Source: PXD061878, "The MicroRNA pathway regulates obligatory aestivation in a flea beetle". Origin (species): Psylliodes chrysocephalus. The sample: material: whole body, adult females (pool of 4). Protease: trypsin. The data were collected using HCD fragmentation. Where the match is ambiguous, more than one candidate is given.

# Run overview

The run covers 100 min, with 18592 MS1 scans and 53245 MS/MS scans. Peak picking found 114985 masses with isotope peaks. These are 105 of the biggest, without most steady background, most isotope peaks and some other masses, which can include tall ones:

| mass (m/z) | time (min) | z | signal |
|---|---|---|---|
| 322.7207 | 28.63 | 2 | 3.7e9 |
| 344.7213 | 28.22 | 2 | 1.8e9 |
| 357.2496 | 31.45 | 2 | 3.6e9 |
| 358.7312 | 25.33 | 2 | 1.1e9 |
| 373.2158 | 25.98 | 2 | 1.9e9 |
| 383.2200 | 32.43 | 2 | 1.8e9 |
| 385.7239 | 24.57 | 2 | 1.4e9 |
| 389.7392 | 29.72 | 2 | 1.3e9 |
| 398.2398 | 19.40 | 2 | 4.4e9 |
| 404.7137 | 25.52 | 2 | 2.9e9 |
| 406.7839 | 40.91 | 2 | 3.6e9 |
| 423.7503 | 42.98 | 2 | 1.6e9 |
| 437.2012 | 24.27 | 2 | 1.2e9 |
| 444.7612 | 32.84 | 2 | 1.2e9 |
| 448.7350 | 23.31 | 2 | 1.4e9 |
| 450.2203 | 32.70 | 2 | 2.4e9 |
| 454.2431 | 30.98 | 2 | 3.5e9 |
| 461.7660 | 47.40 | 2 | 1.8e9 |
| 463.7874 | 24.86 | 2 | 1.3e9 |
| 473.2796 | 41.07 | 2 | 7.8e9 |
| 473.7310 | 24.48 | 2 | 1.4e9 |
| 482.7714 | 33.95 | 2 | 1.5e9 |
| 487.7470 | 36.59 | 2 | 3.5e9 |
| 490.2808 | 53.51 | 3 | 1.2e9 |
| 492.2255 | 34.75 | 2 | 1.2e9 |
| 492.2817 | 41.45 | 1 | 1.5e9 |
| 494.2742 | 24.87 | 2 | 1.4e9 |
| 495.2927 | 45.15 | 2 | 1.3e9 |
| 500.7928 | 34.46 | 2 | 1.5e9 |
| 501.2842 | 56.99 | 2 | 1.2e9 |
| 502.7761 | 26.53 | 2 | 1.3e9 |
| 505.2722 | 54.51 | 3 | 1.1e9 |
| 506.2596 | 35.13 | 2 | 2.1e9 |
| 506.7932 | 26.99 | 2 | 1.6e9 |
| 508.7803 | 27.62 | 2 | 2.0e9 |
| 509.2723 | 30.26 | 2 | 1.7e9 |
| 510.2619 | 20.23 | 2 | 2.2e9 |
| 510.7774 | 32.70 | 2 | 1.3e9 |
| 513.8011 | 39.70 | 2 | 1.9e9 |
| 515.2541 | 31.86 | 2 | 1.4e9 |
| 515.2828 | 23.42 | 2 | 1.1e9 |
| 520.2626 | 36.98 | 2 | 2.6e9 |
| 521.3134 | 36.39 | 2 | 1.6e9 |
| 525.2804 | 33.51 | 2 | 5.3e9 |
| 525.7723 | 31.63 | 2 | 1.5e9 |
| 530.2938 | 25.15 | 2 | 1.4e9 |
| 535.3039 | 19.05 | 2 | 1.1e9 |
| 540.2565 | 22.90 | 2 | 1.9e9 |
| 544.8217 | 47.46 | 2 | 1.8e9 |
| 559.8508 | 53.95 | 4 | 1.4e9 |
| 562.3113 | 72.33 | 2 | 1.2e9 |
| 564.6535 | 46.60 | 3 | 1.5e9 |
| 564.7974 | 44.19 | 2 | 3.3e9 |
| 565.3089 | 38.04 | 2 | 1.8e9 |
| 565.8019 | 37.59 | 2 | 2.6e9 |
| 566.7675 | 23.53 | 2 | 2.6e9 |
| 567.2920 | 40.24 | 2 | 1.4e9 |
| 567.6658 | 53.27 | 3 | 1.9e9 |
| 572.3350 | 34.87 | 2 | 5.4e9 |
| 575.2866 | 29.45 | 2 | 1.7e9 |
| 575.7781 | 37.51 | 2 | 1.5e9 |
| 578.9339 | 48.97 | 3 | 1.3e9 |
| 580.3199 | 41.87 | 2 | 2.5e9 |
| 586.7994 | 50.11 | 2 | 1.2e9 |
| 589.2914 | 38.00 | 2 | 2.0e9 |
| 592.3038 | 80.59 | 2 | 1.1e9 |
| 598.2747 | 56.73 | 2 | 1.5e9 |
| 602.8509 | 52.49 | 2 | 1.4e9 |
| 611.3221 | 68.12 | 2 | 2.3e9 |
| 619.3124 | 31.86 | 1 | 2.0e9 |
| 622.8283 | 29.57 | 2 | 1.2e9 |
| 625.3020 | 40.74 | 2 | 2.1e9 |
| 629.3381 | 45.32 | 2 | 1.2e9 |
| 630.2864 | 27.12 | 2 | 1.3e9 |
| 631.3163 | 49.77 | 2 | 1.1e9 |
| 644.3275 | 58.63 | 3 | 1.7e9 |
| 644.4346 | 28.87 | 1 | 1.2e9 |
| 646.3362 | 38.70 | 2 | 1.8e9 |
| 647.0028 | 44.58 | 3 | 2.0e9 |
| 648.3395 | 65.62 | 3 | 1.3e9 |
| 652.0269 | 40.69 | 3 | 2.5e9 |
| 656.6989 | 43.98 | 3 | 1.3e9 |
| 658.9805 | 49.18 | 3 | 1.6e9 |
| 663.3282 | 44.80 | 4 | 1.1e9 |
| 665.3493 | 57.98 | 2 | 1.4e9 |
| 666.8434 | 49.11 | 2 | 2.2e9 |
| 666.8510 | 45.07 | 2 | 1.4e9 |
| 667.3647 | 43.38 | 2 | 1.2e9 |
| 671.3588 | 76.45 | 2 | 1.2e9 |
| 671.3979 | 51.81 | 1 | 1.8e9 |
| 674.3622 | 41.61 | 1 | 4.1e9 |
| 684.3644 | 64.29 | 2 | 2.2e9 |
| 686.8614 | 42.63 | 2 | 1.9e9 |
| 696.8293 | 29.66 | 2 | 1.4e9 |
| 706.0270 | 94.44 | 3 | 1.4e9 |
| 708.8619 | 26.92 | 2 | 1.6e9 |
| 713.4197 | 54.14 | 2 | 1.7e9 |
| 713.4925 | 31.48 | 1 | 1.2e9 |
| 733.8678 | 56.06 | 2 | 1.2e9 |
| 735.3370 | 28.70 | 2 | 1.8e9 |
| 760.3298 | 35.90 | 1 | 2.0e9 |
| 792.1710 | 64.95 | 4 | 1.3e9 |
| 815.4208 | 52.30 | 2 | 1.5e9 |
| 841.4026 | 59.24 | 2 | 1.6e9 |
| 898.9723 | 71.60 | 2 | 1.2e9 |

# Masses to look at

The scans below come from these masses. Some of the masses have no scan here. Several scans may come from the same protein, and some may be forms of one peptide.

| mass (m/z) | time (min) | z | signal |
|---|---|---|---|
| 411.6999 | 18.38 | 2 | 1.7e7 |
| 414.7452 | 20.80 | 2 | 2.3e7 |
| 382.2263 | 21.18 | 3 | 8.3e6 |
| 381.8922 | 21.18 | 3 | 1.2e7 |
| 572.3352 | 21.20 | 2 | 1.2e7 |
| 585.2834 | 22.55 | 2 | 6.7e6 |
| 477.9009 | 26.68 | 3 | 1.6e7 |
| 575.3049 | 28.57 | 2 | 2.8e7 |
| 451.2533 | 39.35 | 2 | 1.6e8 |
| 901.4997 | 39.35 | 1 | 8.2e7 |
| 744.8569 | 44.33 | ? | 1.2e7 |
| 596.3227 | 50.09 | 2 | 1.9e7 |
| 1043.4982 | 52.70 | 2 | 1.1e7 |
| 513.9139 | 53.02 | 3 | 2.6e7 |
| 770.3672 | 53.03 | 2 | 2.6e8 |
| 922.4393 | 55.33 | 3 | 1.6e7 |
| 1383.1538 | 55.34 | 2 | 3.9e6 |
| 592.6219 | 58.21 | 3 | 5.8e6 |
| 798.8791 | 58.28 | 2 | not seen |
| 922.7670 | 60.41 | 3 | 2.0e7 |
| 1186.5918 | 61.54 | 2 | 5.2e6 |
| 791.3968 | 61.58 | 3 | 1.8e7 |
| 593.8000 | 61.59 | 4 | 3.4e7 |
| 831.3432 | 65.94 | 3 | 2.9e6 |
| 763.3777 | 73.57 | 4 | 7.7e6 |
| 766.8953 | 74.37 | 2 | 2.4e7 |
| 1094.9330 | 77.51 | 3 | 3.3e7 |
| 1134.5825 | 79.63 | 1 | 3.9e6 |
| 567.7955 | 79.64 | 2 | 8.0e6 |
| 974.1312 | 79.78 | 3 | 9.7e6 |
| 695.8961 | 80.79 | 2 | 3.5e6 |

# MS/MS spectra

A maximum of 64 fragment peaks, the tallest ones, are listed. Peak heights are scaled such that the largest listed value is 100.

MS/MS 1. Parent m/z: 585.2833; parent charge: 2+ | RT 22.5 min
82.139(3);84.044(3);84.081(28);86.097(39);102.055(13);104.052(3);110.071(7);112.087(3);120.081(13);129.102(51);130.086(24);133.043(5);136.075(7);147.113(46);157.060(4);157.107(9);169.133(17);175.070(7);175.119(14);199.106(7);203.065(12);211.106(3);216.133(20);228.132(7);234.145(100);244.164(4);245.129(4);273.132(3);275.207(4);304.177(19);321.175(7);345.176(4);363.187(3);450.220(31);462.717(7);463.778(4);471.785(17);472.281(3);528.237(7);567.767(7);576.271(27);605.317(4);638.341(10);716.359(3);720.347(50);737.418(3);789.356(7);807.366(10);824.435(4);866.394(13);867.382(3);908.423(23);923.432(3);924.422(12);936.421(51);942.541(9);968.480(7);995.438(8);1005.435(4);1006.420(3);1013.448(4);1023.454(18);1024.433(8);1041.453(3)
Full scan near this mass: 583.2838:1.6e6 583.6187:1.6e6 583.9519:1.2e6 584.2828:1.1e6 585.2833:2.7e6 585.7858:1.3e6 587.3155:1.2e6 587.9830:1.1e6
Peak annotations: 147.113 -> y1 +K, 234.145 -> y2 +S, 363.187 -> y3 +E, 450.220 -> y4 +S, 866.394 -> y8, 304.177 -> b2 +RF, 605.317 -> b5 +PGF, 720.347 -> b6 +D, 936.421 -> b8 +SE, 1023.454 -> b9 +S, 129.102 -> y1-H2O, 130.086 -> y1-NH3, 216.133 -> y2-H2O, 345.176 -> y3-H2O, 1005.435 -> b9-H2O, 1006.420 -> b9-NH3, 908.423 -> a8, 175.070 -> int. DS-CO, 203.065 -> int. DS, 245.129 -> int. FP, 84.044 -> immonium E-H2O, 84.081 -> immonium K-NH3, 102.055 -> immonium E, 112.087 -> immonium R-NH3, 120.081 -> immonium F
Peptide call: RFPGFDSESK (99%)

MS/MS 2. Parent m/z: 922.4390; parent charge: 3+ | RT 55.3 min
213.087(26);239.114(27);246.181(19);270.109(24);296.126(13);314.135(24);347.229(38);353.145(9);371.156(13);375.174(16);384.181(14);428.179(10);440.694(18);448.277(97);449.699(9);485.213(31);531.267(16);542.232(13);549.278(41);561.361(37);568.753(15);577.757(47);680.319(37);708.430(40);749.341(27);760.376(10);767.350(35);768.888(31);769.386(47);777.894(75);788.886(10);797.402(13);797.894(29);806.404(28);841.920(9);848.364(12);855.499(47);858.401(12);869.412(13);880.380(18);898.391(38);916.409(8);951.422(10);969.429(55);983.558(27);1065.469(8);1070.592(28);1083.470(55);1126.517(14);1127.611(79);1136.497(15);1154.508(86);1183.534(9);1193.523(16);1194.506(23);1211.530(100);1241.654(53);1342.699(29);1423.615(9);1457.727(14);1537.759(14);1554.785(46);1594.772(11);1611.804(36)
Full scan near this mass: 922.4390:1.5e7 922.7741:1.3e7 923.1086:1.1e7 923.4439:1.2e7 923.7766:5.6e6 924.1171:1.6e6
Peak annotations: 246.181 -> y2 +VK, 347.229 -> y3 +T, 448.277 -> y4 +T, 561.361 -> y5 +I, 708.430 -> y6 +F, 855.499 -> y7 +F, 983.558 -> y8 +Q, 1070.592 -> y9 +S, 1127.611 -> y10 +G, 1241.654 -> y11 +N, 1342.699 -> y12 +T, 1457.727 -> y13 +D, 1554.785 -> y14 +P, 777.894 -> y14++, 1611.804 -> y15 +G, 806.404 -> y15++, 841.920 -> y16++ +A, 239.114 -> b2 +HT, 549.278 -> b6, 680.319 -> b7 +M, 767.350 -> b8 +S, 384.181 -> b8++, 898.391 -> b9 +M, 449.699 -> b9++, 969.429 -> b10 +A, 485.213 -> b10++, 1083.470 -> b11 +N, 1154.508 -> b12 +A, 577.757 -> b12++, 1211.530 -> b13 +G, 1423.615 -> b15 +PD, 848.364 -> b18++ +TNG, 1537.759 -> y14-NH3, 768.888 -> y14-H2O++, 769.386 -> y14-NH3++, 1594.772 -> y15-NH3, 797.402 -> y15-H2O++, 797.894 -> y15-NH3++, 375.174 -> b4-H2O, 531.267 -> b6-H2O, 749.341 -> b8-H2O, 880.380 -> b9-H2O, 440.694 -> b9-H2O++, 951.422 -> b10-H2O, 1065.469 -> b11-H2O, 1136.497 -> b12-H2O, 568.753 -> b12-H2O++, 1193.523 -> b13-H2O, 1194.506 -> b13-NH3, 1126.517 -> a12, 1183.534 -> a13, 213.087 -> int. PD, 270.109 -> int. GPD, 296.126 -> int. PDT-H2O, 314.135 -> int. PDT, 371.156 -> int. GPDT, 428.179 -> int. PDTN
Peptide call: HTGPGVMSMANAGPDTNGSQFFITTVK (99%)

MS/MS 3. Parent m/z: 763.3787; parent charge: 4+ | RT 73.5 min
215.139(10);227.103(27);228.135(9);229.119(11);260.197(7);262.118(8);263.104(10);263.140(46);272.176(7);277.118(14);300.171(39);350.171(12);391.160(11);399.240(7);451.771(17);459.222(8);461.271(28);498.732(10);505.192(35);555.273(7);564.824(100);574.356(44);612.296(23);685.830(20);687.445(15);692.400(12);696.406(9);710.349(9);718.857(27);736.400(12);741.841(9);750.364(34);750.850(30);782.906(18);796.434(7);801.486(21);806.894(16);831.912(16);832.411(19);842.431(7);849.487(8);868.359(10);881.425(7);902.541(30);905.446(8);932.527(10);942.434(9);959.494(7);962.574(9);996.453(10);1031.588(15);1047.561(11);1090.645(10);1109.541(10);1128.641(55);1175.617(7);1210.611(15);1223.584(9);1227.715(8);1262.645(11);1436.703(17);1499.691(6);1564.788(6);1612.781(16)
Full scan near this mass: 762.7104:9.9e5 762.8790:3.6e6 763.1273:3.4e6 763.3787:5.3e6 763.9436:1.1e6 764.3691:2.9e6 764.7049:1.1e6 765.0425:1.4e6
Peak annotations: 260.197 -> y2 +LK, 461.271 -> y4 +SN, 574.356 -> y5 +L, 687.445 -> y6 +I, 801.486 -> y7 +N, 932.527 -> y8 +M, 1047.561 -> y9 +D, 1210.611 -> y10 +Y, 1436.703 -> y12 +PE, 718.857 -> y12++, 881.425 -> b7, 996.453 -> b8 +D, 498.732 -> b8++, 1109.541 -> b9 +L, 555.273 -> b9++, 1223.584 -> b10 +N, 612.296 -> b10++, 685.830 -> b11++ +F, 1499.691 -> b12 +E, 750.364 -> b12++, 1612.781 -> b13 +I, 806.894 -> b13++, 710.349 -> y12-NH3++, 741.841 -> b12-NH3++, 391.160 -> int. NFE, 505.192 -> int. PEYD
Peptide call: KHMEQNLDLNFEIPEYDMNILSNLK as its M+2 isotope (99%)

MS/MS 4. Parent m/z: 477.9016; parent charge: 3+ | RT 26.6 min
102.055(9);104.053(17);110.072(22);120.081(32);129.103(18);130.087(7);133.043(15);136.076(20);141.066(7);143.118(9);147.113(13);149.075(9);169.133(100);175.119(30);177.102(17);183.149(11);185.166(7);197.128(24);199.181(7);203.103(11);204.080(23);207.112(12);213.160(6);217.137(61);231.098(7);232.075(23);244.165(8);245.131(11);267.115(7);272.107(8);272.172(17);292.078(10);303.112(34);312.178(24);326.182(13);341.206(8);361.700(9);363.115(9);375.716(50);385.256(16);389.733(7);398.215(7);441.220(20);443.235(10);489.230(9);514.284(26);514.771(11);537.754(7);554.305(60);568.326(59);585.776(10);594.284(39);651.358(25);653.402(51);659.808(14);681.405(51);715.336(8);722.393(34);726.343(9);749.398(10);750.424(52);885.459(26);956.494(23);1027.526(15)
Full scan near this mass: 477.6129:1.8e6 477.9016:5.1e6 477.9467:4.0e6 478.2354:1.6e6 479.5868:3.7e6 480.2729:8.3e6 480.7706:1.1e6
Peak annotations: 175.119 -> y1 +R, 272.172 -> y2 +P, 385.256 -> y3 +L, 651.358 -> y5 +HE, 326.182 -> y5++, 722.393 -> y6 +A, 361.700 -> y6++, 885.459 -> y7 +Y, 443.235 -> y7++, 956.494 -> y8 +A, 1027.526 -> y9 +A, 594.284 -> y10++ +C[Carbamidomethyl], 659.808 -> y11++ +M, 245.131 -> b2 +IM, 585.776 -> y10-NH3++, 217.137 -> a2, 303.112 -> int. C[Carbamidomethyl]AA, 363.115 -> int. MC[Carbamidomethyl]A, 102.055 -> immonium E, 104.053 -> immonium M, 110.072 -> immonium H, 133.043 -> immonium C(cam), 136.076 -> immonium Y
Peptide call: IMC[Carbamidomethyl]AAYAHELPR (99%)
Likely interfering peptide: RPGSIGLPVIEHR/3 at m/z 477.61, with 312.178 -> y2, 398.215 -> b4, 441.220 -> y3, 554.305 -> y4, 681.405 -> b7, 750.424 -> y6

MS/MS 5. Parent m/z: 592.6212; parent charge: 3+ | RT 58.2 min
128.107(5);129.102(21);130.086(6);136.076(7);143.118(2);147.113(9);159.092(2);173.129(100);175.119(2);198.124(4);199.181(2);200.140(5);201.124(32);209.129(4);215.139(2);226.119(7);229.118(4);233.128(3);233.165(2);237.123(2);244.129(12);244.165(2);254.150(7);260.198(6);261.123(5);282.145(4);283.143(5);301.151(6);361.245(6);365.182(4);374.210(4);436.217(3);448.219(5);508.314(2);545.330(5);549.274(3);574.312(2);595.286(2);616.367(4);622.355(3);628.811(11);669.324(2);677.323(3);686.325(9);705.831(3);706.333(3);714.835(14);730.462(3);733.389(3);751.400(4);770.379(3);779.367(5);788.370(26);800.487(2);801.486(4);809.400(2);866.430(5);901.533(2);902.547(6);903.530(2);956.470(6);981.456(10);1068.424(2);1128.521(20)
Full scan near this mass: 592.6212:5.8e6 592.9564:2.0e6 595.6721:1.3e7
Peak annotations: 147.113 -> y1 +K, 260.198 -> y2 +L, 361.245 -> y3 +T, 508.314 -> y4 +F, 622.355 -> y5 +N, 751.400 -> y6 +E, 866.430 -> y7 +D, 981.456 -> y8 +D, 1128.521 -> y9 +F, 628.811 -> y10++ +K, 686.325 -> y11++ +N[Deamidated], 714.835 -> y12++ +G, 788.370 -> y13++ +F, 201.124 -> b2 +SI, 129.102 -> y1-H2O, 130.086 -> y1-NH3, 733.389 -> y6-H2O, 677.323 -> y11-H2O++, 705.831 -> y12-H2O++, 779.367 -> y13-H2O++, 173.129 -> a2, 215.139 -> int. TL, 244.129 -> int. N[Deamidated]K, 301.151 -> int. GN[Deamidated]K, 448.219 -> int. FGN[Deamidated]K, 706.333 -> y12-H2O++ isotope
Peptide call: SIFGN[Deamidated]KFDDENFTLK (99%)

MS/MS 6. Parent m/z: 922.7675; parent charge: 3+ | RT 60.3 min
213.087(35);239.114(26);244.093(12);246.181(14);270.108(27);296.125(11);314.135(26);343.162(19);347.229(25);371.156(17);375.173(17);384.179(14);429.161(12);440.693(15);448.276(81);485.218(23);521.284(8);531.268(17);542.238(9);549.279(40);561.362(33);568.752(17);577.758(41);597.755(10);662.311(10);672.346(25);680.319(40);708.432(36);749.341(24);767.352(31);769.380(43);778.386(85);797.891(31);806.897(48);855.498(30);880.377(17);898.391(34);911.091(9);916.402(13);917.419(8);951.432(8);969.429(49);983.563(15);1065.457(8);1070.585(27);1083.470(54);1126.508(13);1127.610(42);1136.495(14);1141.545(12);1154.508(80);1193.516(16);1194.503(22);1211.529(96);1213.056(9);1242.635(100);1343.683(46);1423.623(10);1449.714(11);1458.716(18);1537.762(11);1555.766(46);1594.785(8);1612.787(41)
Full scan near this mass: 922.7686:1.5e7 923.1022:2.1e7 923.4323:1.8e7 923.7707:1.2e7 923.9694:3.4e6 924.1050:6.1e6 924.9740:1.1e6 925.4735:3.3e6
Compared with scan 2, the neutral mass is about 0.99 Da heavier. The peaks in common include that scan's y3, y4, y5, y6, y7, y8, y9 and y10. Moved by the same mass, divided by the ion's charge: that scan's y11 to 1242.635, y12 to 1343.683, y13 to 1458.716, y14 to 1555.766, y14++ to 778.386.
Peak annotations: 246.181 -> y2 +VK, 347.229 -> y3 +T, 448.276 -> y4 +T, 561.362 -> y5 +I, 708.432 -> y6 +F, 855.498 -> y7 +F, 983.563 -> y8 +Q, 1070.585 -> y9 +S, 1127.610 -> y10 +G, 1242.635 -> y11 +N[Deamidated], 1343.683 -> y12 +T, 672.346 -> y12++, 1458.716 -> y13 +D, 1555.766 -> y14 +P, 778.386 -> y14++, 1612.787 -> y15 +G, 806.897 -> y15++, 239.114 -> b2 +HT, 549.279 -> b6, 680.319 -> b7 +M, 767.352 -> b8 +S, 384.179 -> b8++, 898.391 -> b9 +M, 969.429 -> b10 +A, 485.218 -> b10++, 1083.470 -> b11 +N, 542.238 -> b11++, 1154.508 -> b12 +A, 577.758 -> b12++, 1211.529 -> b13 +G, 1423.623 -> b15 +PD, 1537.762 -> y14-H2O, 769.380 -> y14-H2O++, 1594.785 -> y15-H2O, 797.891 -> y15-H2O++, 375.173 -> b4-H2O, 531.268 -> b6-H2O, 662.311 -> b7-H2O, 749.341 -> b8-H2O, 880.377 -> b9-H2O, 440.693 -> b9-H2O++, 1065.457 -> b11-H2O, 1136.495 -> b12-H2O, 568.752 -> b12-H2O++, 1193.516 -> b13-H2O, 1194.503 -> b13-NH3, 597.755 -> b13-NH3++, 521.284 -> a6, 1126.508 -> a12, 213.087 -> int. PD, 270.108 -> int. GPD, 296.125 -> int. PDT-H2O, 314.135 -> int. PDT, 371.156 -> int. GPDT, 429.161 -> int. PDTN[Deamidated]
Peptide call: HTGPGVMSMANAGPDTN[Deamidated]GSQFFITTVK (99%)

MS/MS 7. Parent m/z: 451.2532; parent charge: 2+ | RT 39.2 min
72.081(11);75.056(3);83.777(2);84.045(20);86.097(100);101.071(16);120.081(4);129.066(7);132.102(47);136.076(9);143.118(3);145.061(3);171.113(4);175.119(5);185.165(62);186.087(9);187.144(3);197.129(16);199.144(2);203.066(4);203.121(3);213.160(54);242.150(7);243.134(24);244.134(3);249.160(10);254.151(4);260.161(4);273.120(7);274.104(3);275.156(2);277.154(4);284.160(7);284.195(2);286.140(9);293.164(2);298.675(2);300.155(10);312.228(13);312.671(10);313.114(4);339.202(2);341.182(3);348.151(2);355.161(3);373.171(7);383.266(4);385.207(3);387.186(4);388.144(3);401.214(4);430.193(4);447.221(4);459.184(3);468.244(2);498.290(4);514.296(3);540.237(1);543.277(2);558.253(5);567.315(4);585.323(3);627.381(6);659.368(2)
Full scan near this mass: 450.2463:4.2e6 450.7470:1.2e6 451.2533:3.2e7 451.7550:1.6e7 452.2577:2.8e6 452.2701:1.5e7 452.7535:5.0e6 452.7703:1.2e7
Peak annotations: 132.102 -> y1 +L, 260.161 -> y2 +Q, 213.160 -> b2 +IV, 312.228 -> b3 +V, 383.266 -> b4 +A, 498.290 -> b5 +D, 585.323 -> b6 +S, 242.150 -> y2-H2O, 243.134 -> y2-NH3, 300.155 -> y3-NH3, 387.186 -> y4-NH3, 567.315 -> b6-H2O, 185.165 -> a2, 143.118 -> int. VA-CO, 145.061 -> int. SG, 171.113 -> int. VA, 186.087 -> int. GQ, 199.144 -> int. VV, 203.066 -> int. DS, 273.120 -> int. SGQ, 274.104 -> int. ADS, 286.140 -> int. VAD, 373.171 -> int. VADS, 385.207 -> int. VVAD, 388.144 -> int. DSGQ, 72.081 -> immonium V, 84.045 -> immonium Q-NH3, 86.097 -> immonium L/I, 101.071 -> immonium Q, 244.134 -> y2-NH3 isotope
Peptide call: IVVADSGQL (99%)

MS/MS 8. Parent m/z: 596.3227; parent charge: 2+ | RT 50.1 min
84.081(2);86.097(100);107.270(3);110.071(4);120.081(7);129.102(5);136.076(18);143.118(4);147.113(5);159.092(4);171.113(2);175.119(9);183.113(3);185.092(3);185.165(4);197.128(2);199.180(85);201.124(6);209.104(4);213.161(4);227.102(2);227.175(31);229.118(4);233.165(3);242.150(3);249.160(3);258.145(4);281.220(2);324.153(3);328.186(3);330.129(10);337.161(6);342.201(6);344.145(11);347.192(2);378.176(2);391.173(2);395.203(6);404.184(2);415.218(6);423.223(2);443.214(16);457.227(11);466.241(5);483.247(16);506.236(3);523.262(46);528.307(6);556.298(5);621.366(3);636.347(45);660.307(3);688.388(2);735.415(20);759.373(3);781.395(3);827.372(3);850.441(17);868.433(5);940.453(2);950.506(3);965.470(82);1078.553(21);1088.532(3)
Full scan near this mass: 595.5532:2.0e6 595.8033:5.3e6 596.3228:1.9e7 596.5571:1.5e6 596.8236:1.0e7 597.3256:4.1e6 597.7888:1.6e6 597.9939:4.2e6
Peak annotations: 175.119 -> y1 +R, 395.203 -> y3 +GY, 466.241 -> y4 +A, 523.262 -> y5 +G, 636.347 -> y6 +L, 735.415 -> y7 +V, 850.441 -> y8 +D, 965.470 -> y9 +D, 1078.553 -> y10 +L, 227.175 -> b2 +IL, 342.201 -> b3 +D, 457.227 -> b4 +D, 556.298 -> b5 +V, 378.176 -> y3-NH3, 506.236 -> y5-NH3, 199.180 -> a2, 528.307 -> a5, 143.118 -> int. LG-CO, 171.113 -> int. LG, 185.165 -> int. VL-CO, 201.124 -> int. LD-CO, 213.161 -> int. VL, 229.118 -> int. LD, 242.150 -> int. LGA, 328.186 -> int. DVL, 330.129 -> int. DDV, 344.145 -> int. LDD, 443.214 -> int. LDDV, 86.097 -> immonium L/I, 136.076 -> immonium Y
Peptide call: ILDDVLGAGYR (99%)

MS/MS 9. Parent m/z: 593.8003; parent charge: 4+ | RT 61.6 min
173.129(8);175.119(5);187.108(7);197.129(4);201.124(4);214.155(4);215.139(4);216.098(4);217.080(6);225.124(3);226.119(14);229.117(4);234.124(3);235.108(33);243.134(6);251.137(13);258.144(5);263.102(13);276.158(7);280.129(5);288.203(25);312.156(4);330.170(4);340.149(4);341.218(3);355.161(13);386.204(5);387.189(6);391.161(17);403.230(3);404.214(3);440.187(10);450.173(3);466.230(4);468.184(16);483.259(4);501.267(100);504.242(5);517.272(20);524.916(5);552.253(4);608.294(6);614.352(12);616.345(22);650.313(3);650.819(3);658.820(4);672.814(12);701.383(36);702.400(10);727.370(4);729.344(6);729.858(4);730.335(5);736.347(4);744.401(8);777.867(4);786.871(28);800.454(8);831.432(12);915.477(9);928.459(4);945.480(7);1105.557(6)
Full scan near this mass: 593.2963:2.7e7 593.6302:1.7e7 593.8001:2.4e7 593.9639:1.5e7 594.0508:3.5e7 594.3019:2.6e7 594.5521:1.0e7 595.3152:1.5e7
Peak annotations: 276.158 -> y2 +EK, 404.214 -> y3 +Q, 501.267 -> y4 +P, 251.137 -> y4++, 614.352 -> y5 +L, 701.383 -> y6 +S, 800.454 -> y7 +V, 915.477 -> y8 +D, 468.184 -> b5, 608.294 -> b11++, 672.814 -> b12++ +E, 786.871 -> b14++ +LD, 524.916 -> b14+++, 258.144 -> y2-H2O, 386.204 -> y3-H2O, 387.189 -> y3-NH3, 483.259 -> y4-H2O, 450.173 -> b5-H2O, 777.867 -> b14-H2O++, 440.187 -> a5, 173.129 -> int. SL-CO, 187.108 -> int. VS, 201.124 -> int. SL, 215.139 -> int. LE-CO, 225.124 -> int. LE-H2O, 226.119 -> int. PQ, 229.117 -> int. LD, 235.108 -> int. DF-CO, 243.134 -> int. LE, 263.102 -> int. DF, 355.161 -> int. PQE
Peptide call: TGDGHPFKDFLELDVSLPQEK (99%)

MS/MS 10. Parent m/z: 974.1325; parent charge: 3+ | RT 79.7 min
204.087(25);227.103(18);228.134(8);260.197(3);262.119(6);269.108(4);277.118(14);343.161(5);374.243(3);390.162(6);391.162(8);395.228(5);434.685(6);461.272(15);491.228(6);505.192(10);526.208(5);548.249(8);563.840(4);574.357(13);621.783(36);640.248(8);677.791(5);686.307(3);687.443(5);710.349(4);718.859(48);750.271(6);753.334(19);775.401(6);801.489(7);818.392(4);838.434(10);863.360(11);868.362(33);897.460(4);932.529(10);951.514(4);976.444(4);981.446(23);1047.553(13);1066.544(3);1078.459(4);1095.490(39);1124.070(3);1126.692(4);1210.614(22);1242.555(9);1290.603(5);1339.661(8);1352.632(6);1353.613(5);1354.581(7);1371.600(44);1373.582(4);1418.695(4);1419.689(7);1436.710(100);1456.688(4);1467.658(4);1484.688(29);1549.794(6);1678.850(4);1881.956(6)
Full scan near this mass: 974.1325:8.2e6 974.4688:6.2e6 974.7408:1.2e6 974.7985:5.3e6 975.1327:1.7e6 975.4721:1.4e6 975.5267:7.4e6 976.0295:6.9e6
Peak annotations: 260.197 -> y2 +LK, 374.243 -> y3 +N, 461.272 -> y4 +S, 574.357 -> y5 +L, 687.443 -> y6 +I, 801.489 -> y7 +N, 932.529 -> y8 +M, 1047.553 -> y9 +D, 1210.614 -> y10 +Y, 1339.661 -> y11 +E, 1436.710 -> y12 +P, 718.859 -> y12++, 1549.794 -> y13 +I, 775.401 -> y13++, 1678.850 -> y14 +E, 269.108 -> b2 +HM, 526.208 -> b4 +EQ, 640.248 -> b5 +N, 753.334 -> b6 +L, 868.362 -> b7 +D, 434.685 -> b7++, 981.446 -> b8 +L, 491.228 -> b8++, 1095.490 -> b9 +N, 548.249 -> b9++, 1242.555 -> b10 +F, 621.783 -> b10++, 1371.600 -> b11 +E, 686.307 -> b11++, 1484.688 -> b12 +I, 1418.695 -> y12-H2O, 1419.689 -> y12-NH3, 710.349 -> y12-NH3++, 1078.459 -> b9-NH3, 1354.581 -> b11-NH3, 677.791 -> b11-NH3++, 1467.658 -> b12-NH3, 1456.688 -> a12, 227.103 -> int. PE, 228.134 -> int. NL, 262.119 -> int. NF, 277.118 -> int. FE, 343.161 -> int. NLD, 391.162 -> int. NFE, 505.192 -> int. PEYD
Peptide call: HMEQNLDLNFEIPEYDMNILSNLK (99%)

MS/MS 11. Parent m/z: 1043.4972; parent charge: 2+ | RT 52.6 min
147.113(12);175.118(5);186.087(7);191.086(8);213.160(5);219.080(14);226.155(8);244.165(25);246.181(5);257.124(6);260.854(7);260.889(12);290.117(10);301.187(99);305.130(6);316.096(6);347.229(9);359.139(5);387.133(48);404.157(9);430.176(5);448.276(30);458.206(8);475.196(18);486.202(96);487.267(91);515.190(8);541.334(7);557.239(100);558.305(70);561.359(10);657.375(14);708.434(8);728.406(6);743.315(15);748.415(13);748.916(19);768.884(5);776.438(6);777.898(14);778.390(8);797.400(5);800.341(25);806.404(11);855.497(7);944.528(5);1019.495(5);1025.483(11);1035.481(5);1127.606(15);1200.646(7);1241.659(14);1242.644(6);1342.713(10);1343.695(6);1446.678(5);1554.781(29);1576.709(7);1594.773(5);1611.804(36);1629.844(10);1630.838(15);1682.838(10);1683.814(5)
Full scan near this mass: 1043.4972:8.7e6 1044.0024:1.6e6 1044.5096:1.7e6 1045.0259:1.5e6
Against scan 2, the neutral mass is about 679.32 Da lighter. Shared peaks include scan 2's y7, y10, y11, y12, y14, y14++, y15 and y15++. Shifted by that mass: scan 2's b9 to 219.080 (b2 here), b10 to 290.117 (b3 here), b11 to 404.157 (b4 here), b12 to 475.196 (b5 here).
Peak annotations: 147.113 -> y1 +K, 246.181 -> y2 +V, 347.229 -> y3 +T, 448.276 -> y4 +T, 561.359 -> y5 +I, 708.434 -> y6 +F, 855.497 -> y7 +F, 1127.606 -> y10 +GSQ, 1241.659 -> y11 +N, 1342.713 -> y12 +T, 1554.781 -> y14 +PD, 777.898 -> y14++, 1611.804 -> y15 +G, 806.404 -> y15++, 1682.838 -> y16 +A, 219.080 -> b2 +SM, 290.117 -> b3 +A, 404.157 -> b4 +N, 475.196 -> b5 +A, 768.884 -> y14-H2O++, 1594.773 -> y15-NH3, 797.400 -> y15-H2O++, 387.133 -> b4-NH3, 515.190 -> b6-NH3, 191.086 -> a2, 257.124 -> int. ANA
Peptide call: SMANAGPDTNGSQFFITTVK (99%)

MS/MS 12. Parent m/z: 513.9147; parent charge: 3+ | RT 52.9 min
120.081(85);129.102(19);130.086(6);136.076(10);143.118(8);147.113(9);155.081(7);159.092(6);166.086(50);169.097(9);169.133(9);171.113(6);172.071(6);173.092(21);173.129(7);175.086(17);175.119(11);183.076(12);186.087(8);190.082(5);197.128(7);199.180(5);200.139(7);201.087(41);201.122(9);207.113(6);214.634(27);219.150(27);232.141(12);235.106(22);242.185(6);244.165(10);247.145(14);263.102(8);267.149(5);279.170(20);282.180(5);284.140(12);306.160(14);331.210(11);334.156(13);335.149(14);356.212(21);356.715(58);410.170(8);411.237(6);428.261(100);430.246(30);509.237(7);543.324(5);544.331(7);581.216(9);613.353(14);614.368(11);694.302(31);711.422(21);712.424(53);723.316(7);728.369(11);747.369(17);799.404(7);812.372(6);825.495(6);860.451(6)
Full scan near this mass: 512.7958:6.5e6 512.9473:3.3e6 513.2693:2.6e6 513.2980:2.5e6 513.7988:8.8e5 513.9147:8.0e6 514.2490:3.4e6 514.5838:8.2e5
Peak annotations: 175.119 -> y1 +R, 232.141 -> y2 +G, 331.210 -> y3 +V, 428.261 -> y4 +P, 214.634 -> y4++, 728.369 -> y7 +DGQ, 799.404 -> y8 +A, 247.145 -> b2 +VF, 509.237 -> b4 +FD, 812.372 -> b7 +MTA, 411.237 -> y4-NH3, 723.316 -> b6-H2O, 219.150 -> a2, 410.170 -> int. FFD, 120.081 -> immonium F
Peptide call: VFFDMTADGQPVGR (99%)

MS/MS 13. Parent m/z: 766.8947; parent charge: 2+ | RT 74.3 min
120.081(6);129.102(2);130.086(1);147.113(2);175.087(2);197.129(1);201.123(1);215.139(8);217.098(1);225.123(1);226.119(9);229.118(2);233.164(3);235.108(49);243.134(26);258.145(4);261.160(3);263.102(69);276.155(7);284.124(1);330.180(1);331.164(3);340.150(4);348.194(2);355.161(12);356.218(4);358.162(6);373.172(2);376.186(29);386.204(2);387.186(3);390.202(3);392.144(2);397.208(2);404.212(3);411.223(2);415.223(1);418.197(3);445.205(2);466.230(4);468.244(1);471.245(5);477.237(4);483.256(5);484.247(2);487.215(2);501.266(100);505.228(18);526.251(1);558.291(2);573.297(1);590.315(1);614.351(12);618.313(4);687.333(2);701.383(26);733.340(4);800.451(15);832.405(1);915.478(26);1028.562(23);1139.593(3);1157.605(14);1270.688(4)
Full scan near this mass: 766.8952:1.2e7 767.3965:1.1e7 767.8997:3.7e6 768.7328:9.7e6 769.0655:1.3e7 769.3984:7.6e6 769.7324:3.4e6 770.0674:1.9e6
Relative to scan 9, the neutral mass is about 839.40 Da lighter. The peaks in common include that scan's y2, y3, y4, y5, y6, y7 and y8.
Peak annotations: 147.113 -> y1 +K, 276.155 -> y2 +E, 404.212 -> y3 +Q, 501.266 -> y4 +P, 614.351 -> y5 +L, 701.383 -> y6 +S, 800.451 -> y7 +V, 915.478 -> y8 +D, 1028.562 -> y9 +L, 1157.605 -> y10 +E, 1270.688 -> y11 +L, 263.102 -> b2 +DF, 376.186 -> b3 +L, 505.228 -> b4 +E, 618.313 -> b5 +L, 733.340 -> b6 +D, 832.405 -> b7 +V, 129.102 -> y1-H2O, 130.086 -> y1-NH3, 258.145 -> y2-H2O, 386.204 -> y3-H2O, 387.186 -> y3-NH3, 483.256 -> y4-H2O, 1139.593 -> y10-H2O, 487.215 -> b4-H2O, 235.108 -> a2, 348.194 -> a3, 477.237 -> a4, 590.315 -> a5, 201.123 -> int. SL, 215.139 -> int. LE-CO, 225.123 -> int. LE-H2O, 226.119 -> int. PQ, 229.118 -> int. LD, 233.164 -> int. FL-CO, 243.134 -> int. LE, 261.160 -> int. FL, 340.150 -> int. ELD-H2O, 355.161 -> int. PQE, 356.218 -> int. LEL, 358.162 -> int. ELD, 390.202 -> int. FLE, 468.244 -> int. LPQE, 471.245 -> int. LELD, 120.081 -> immonium F
Peptide call: DFLELDVSLPQEK (99%)

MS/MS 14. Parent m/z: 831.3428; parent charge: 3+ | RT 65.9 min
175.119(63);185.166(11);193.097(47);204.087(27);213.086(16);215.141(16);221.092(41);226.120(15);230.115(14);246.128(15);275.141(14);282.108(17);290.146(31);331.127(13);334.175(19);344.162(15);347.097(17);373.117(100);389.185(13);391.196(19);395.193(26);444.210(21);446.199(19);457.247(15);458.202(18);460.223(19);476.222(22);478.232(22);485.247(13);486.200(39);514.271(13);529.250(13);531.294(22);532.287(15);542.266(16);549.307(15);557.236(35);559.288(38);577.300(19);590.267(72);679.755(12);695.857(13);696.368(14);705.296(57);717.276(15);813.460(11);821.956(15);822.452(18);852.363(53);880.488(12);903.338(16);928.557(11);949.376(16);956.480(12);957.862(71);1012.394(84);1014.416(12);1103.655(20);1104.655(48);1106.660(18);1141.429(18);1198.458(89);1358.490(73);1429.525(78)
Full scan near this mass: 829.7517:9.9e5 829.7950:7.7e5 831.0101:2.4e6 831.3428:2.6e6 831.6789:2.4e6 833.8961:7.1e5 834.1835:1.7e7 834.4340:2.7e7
Peak annotations: none made
Peptide call: none found

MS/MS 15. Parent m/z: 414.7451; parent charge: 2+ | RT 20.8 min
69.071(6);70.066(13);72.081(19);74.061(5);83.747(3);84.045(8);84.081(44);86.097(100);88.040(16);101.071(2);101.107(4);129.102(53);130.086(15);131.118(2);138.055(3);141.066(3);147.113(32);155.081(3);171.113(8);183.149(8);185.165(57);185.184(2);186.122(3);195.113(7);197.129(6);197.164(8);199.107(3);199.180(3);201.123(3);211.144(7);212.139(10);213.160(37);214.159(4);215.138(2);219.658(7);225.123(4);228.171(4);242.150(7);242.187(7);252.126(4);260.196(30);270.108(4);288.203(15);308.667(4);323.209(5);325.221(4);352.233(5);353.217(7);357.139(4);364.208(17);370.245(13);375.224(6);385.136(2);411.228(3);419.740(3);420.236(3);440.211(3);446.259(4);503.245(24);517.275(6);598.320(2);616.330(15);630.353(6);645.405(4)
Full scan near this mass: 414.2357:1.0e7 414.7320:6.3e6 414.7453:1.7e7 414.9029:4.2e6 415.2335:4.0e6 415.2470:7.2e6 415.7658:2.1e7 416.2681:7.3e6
Peak annotations: 147.113 -> y1 +K, 503.245 -> y5, 252.126 -> y5++, 616.330 -> y6 +L, 308.667 -> y6++, 213.160 -> b2 +VI, 129.102 -> y1-H2O, 130.086 -> y1-NH3, 598.320 -> y6-H2O, 185.165 -> a2, 183.149 -> int. LP-CO, 211.144 -> int. LP, 357.139 -> int. PSGD, 70.066 -> immonium P, 72.081 -> immonium V, 84.081 -> immonium K-NH3, 86.097 -> immonium L/I, 88.040 -> immonium D, 101.107 -> immonium K
Peptide call: VILPSGDK (90%)

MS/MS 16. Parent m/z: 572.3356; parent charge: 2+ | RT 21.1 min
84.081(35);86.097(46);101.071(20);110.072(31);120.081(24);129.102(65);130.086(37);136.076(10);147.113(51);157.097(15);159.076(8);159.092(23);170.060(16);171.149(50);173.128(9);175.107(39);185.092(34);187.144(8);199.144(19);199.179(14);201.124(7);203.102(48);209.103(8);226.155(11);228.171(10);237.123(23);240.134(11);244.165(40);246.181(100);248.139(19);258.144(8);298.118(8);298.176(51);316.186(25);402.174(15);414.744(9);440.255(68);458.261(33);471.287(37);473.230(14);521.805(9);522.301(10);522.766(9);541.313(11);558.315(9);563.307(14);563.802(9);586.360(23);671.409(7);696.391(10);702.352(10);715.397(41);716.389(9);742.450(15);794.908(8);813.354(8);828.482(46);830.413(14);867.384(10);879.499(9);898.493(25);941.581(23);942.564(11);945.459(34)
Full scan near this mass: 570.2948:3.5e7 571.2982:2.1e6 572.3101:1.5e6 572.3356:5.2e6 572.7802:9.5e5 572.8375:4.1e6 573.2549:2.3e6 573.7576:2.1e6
Peak annotations: 147.113 -> y1 +K, 246.181 -> y2 +V, 458.261 -> y4 +PD, 586.360 -> y5 +K, 715.397 -> y6 +E, 828.482 -> y7 +L, 414.744 -> y7++, 471.287 -> y8++ +L, 521.805 -> y9++ +T, 203.102 -> b2 +TT, 316.186 -> b3 +L, 558.315 -> b5 +LE, 898.493 -> b8 +KPD, 129.102 -> y1-H2O, 130.086 -> y1-NH3, 228.171 -> y2-H2O, 185.092 -> b2-H2O, 298.176 -> b3-H2O, 175.107 -> a2, 226.155 -> int. KP, 240.134 -> int. EK-H2O, 258.144 -> int. EK, 84.081 -> immonium K-NH3, 86.097 -> immonium L/I
Peptide call: TTLLEKPDVK (99%)
Likely interfering peptide: TYHALSNLPK/2 at m/z 572.31, with 244.165 -> y2, 402.174 -> b3, 671.409 -> y6, 742.450 -> y7, 879.499 -> y8

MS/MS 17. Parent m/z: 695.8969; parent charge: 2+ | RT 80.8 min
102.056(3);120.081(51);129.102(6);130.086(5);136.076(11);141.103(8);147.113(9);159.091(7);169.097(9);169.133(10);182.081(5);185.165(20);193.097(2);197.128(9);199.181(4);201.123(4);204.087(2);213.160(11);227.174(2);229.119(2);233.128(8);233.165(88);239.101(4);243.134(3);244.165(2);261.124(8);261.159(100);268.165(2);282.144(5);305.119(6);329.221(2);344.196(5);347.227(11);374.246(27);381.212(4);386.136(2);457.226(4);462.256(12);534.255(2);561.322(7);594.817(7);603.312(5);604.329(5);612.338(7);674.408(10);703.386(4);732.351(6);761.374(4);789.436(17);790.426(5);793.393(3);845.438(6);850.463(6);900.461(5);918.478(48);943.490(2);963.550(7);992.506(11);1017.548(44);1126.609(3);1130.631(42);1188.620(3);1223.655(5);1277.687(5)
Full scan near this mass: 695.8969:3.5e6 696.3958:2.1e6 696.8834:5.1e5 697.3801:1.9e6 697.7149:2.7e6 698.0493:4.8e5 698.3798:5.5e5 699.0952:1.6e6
Peak annotations: 147.113 -> y1 +K, 347.227 -> y3 +SI, 462.256 -> y4 +D, 561.322 -> y5 +V, 674.408 -> y6 +L, 789.436 -> y7 +D, 918.478 -> y8 +E, 1017.548 -> y9 +V, 1130.631 -> y10 +L, 1277.687 -> y11 +F, 261.159 -> b2 +LF, 374.246 -> b3 +L, 129.102 -> y1-H2O, 130.086 -> y1-NH3, 329.221 -> y3-H2O, 900.461 -> y8-H2O, 233.165 -> a2, 185.165 -> int. LV-CO, 201.123 -> int. SI, 213.160 -> int. LV, 229.119 -> int. VE, 457.226 -> int. LVED, 102.056 -> immonium E, 120.081 -> immonium F
Peptide call: LFLVEDLVDSIK (99%)

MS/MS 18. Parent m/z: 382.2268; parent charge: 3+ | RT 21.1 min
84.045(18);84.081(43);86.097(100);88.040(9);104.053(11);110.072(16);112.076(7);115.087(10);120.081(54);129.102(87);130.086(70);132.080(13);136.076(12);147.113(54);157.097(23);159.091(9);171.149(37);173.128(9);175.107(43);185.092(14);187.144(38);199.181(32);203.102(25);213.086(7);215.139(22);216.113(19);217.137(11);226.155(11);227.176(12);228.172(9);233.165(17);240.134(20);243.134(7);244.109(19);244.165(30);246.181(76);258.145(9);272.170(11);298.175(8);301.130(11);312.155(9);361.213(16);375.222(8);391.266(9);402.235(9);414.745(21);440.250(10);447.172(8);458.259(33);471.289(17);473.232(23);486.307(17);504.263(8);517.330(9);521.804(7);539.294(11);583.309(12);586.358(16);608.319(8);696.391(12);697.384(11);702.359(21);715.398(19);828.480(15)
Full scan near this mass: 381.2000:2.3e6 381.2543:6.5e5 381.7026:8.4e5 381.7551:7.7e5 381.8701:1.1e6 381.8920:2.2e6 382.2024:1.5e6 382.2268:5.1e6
Peak annotations: 147.113 -> y1 +K, 246.181 -> y2 +V, 361.213 -> y3 +D, 458.259 -> y4 +P, 586.358 -> y5 +K, 715.398 -> y6 +E, 828.480 -> y7 +L, 414.745 -> y7++, 471.289 -> y8++ +L, 521.804 -> y9++ +T, 203.102 -> b2 +TT, 129.102 -> y1-H2O, 130.086 -> y1-NH3, 228.172 -> y2-H2O, 440.250 -> y4-H2O, 697.384 -> y6-H2O, 185.092 -> b2-H2O, 298.175 -> b3-H2O, 175.107 -> a2, 187.144 -> int. TL-CO, 199.181 -> int. LL-CO, 213.086 -> int. PD, 215.139 -> int. TL, 226.155 -> int. KP, 227.176 -> int. LL, 240.134 -> int. EK-H2O, 243.134 -> int. LE, 258.145 -> int. EK, 312.155 -> int. PDV, 84.045 -> immonium E-H2O, 84.081 -> immonium K-NH3, 86.097 -> immonium L/I, 88.040 -> immonium D
Peptide call: TTLLEKPDVK as its M+1 isotope (99%)

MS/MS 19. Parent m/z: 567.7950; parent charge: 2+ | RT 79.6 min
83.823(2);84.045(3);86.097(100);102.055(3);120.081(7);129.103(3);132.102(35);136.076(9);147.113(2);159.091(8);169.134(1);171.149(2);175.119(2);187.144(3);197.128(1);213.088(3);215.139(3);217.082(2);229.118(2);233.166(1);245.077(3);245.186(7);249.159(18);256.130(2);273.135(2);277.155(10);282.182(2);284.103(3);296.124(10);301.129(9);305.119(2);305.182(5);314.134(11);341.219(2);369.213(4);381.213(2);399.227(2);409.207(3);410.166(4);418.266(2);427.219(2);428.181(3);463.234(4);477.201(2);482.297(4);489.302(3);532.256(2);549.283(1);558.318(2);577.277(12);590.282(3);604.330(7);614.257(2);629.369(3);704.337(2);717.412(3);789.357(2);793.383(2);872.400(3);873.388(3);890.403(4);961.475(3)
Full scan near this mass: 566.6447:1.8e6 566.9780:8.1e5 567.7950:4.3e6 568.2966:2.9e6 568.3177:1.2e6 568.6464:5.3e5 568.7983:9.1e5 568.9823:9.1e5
Peak annotations: 132.102 -> y1 +I, 245.186 -> y2 +I, 558.318 -> y5 +PDT, 277.155 -> b2 +YI, 463.234 -> b3 +W, 577.277 -> b4 +N, 789.357 -> b6 +PD, 890.403 -> b7 +T, 872.400 -> b7-H2O, 249.159 -> a2, 549.283 -> a4, 187.144 -> int. TI-CO, 197.128 -> int. TI-H2O, 213.088 -> int. PD, 215.139 -> int. TI, 217.082 -> int. DT, 273.135 -> int. WN-CO, 296.124 -> int. PDT-H2O, 301.129 -> int. WN, 314.134 -> int. PDT, 427.219 -> int. PDTI, 428.181 -> int. NPDT, 86.097 -> immonium L/I, 136.076 -> immonium Y, 159.091 -> immonium W
Peptide call: YIWNPDTII (99%)

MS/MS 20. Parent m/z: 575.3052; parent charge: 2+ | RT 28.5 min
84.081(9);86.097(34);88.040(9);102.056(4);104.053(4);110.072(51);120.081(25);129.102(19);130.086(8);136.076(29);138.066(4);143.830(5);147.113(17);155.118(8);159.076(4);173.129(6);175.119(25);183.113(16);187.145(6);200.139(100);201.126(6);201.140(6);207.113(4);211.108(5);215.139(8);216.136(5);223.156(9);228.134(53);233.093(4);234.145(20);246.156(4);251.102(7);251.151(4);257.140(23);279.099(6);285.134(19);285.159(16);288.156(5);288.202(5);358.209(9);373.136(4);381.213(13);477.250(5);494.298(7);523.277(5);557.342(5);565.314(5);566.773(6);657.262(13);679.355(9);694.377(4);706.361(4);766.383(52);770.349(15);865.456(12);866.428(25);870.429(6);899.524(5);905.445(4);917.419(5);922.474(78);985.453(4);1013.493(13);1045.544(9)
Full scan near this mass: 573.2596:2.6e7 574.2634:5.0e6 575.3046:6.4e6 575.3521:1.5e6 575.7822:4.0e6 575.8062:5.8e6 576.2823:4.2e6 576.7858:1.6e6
Peak annotations: 175.119 -> y1 +R, 288.202 -> y2 +I, 565.314 -> y4 +YN, 679.355 -> y5 +N, 766.383 -> y6 +S, 865.456 -> y7 +V, 922.474 -> y8 +G, 228.134 -> b2 +NL, 285.159 -> b3 +G, 905.445 -> y8-NH3, 211.108 -> b2-NH3, 200.139 -> a2, 86.097 -> immonium L/I, 136.076 -> immonium Y
Peptide call: NLGVSNYNIR (98%)

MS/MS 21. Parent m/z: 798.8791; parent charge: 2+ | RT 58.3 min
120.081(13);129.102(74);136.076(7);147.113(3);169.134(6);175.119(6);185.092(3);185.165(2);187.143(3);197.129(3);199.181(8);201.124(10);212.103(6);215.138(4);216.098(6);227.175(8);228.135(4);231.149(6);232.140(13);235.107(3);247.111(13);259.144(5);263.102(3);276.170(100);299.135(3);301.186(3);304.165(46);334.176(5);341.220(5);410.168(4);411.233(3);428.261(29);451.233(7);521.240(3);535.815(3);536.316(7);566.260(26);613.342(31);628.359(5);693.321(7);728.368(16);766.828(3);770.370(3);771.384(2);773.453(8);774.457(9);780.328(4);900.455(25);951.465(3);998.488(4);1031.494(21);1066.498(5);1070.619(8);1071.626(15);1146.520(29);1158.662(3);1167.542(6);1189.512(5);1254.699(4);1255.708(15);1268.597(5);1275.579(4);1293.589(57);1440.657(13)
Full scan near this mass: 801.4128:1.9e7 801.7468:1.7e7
Relative to scan 12, this peptide measures about 57.02 Da heavier. Shared peaks include that scan's y1, y2, y4 and y7. Moved by the same mass: that scan's b2 to 304.165, b4 to 566.260.
Peak annotations: 175.119 -> y1 +R, 232.140 -> y2 +G, 428.261 -> y4 +PV, 613.342 -> y6 +GQ, 728.368 -> y7 +D, 900.455 -> y9 +TA, 1031.494 -> y10 +M, 1146.520 -> y11 +D, 1293.589 -> y12 +F, 1440.657 -> y13 +F, 304.165 -> b2 +[Carbamidomethyl]-VF, 451.233 -> b3 +F, 566.260 -> b4 +D, 411.233 -> y4-NH3, 1275.579 -> y12-H2O, 129.102 -> a1, 276.170 -> a2, 169.134 -> int. PV-CO, 197.129 -> int. PV, 235.107 -> int. FD-CO, 263.102 -> int. FD, 410.168 -> int. FFD, 120.081 -> immonium F
Peptide call: [Carbamidomethyl]-VFFDMTADGQPVGR (80%)

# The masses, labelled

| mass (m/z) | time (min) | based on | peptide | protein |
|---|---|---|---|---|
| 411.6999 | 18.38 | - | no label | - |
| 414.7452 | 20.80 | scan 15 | VILPSGDK | NADP-dependent oxidoreductase domain-containing protein (A0A9P0CYL7) |
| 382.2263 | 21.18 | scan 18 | TTLLEKPDVK as its M+1 isotope | NADP-dependent oxidoreductase domain-containing protein (A0A9P0CYL7) |
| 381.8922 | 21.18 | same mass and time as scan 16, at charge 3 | TTLLEKPDVK | NADP-dependent oxidoreductase domain-containing protein (A0A9P0CYL7) |
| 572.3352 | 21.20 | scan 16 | TTLLEKPDVK | NADP-dependent oxidoreductase domain-containing protein (A0A9P0CYL7) |
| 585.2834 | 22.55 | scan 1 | RFPGFDSESK | Large ribosomal subunit protein uL18 (A0A9P0G8F7) |
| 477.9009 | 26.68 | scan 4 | IMC[Carbamidomethyl]AAYAHELPR | Large ribosomal subunit protein uL18 (A0A9P0G8F7) |
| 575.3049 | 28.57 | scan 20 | NLGVSNYNIR | NADP-dependent oxidoreductase domain-containing protein (A0A9P0CYL7) |
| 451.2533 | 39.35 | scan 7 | IVVADSGQL | Peptidyl-prolyl cis-trans isomerase (A0A9P0D042) |
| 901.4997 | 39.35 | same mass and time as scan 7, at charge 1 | IVVADSGQL | Peptidyl-prolyl cis-trans isomerase (A0A9P0D042) |
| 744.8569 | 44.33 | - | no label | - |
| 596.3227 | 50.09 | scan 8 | ILDDVLGAGYR | NADP-dependent oxidoreductase domain-containing protein (A0A9P0CYL7) |
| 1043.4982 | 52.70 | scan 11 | SMANAGPDTNGSQFFITTVK | Peptidyl-prolyl cis-trans isomerase (A0A9P0D042) |
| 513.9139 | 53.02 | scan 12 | VFFDMTADGQPVGR | Peptidyl-prolyl cis-trans isomerase (A0A9P0D042) |
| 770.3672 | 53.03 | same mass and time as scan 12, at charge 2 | VFFDMTADGQPVGR | Peptidyl-prolyl cis-trans isomerase (A0A9P0D042) |
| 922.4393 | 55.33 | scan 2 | HTGPGVMSMANAGPDTNGSQFFITTVK | Peptidyl-prolyl cis-trans isomerase (A0A9P0D042) |
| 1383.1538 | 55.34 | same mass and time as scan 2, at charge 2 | HTGPGVMSMANAGPDTNGSQFFITTVK | Peptidyl-prolyl cis-trans isomerase (A0A9P0D042) |
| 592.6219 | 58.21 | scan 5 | SIFGN[Deamidated]KFDDENFTLK | Peptidyl-prolyl cis-trans isomerase (A0A9P0D042) |
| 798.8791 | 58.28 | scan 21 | [Carbamidomethyl]-VFFDMTADGQPVGR (uncertain) | Peptidyl-prolyl cis-trans isomerase (A0A9P0D042), if the peptide is right |
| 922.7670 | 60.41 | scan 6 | HTGPGVMSMANAGPDTN[Deamidated]GSQFFITTVK | Peptidyl-prolyl cis-trans isomerase (A0A9P0D042) |
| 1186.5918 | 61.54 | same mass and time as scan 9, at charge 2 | TGDGHPFKDFLELDVSLPQEK | Reticulon-like protein (A0A9P0GMG5) |
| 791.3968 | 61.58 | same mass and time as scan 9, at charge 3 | TGDGHPFKDFLELDVSLPQEK | Reticulon-like protein (A0A9P0GMG5) |
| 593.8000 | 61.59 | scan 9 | TGDGHPFKDFLELDVSLPQEK | Reticulon-like protein (A0A9P0GMG5) |
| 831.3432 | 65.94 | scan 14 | no label | - |
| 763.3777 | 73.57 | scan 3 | KHMEQNLDLNFEIPEYDMNILSNLK as its M+2 isotope | NADP-dependent oxidoreductase domain-containing protein (A0A9P0CYL7) |
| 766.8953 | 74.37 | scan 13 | DFLELDVSLPQEK | Reticulon-like protein (A0A9P0GMG5) |
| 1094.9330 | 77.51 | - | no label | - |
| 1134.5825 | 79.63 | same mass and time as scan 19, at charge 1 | YIWNPDTII | NADP-dependent oxidoreductase domain-containing protein (A0A9P0CYL7) |
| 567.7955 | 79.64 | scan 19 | YIWNPDTII | NADP-dependent oxidoreductase domain-containing protein (A0A9P0CYL7) |
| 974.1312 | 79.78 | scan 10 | HMEQNLDLNFEIPEYDMNILSNLK | NADP-dependent oxidoreductase domain-containing protein (A0A9P0CYL7) |
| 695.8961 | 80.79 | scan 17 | LFLVEDLVDSIK | Reticulon-like protein (A0A9P0GMG5) |

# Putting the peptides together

- Scans 1 and 4: 2 peptides of Large ribosomal subunit protein uL18 (PSYICH_LOCUS7835, A0A9P0G8F7). These scans cover residues 74-85 and 179-188 of its 298 residues.
- Scans 2, 5, 6, 7, 11 and 12: 5 peptides of Peptidyl-prolyl cis-trans isomerase (PSYICH_LOCUS8913, A0A9P0D042). These scans cover residues 47-60, 118-159 and 197-205 of its 205 residues. Scan 21 may belong here too.
- Scans 3, 8, 10, 15, 16, 18, 19 and 20: 7 peptides of NADP-dependent oxidoreductase domain-containing protein (PSYICH_LOCUS9637, A0A9P0CYL7). These scans cover residues 30-37, 60-70, 177-186, 240-249, 282-306 and 311-319 of its 319 residues.
- Scans 9, 13 and 17: 3 peptides of Reticulon-like protein (PSYICH_LOCUS14001, A0A9P0GMG5). These scans cover residues 332-352 and 374-385 of its 461 residues.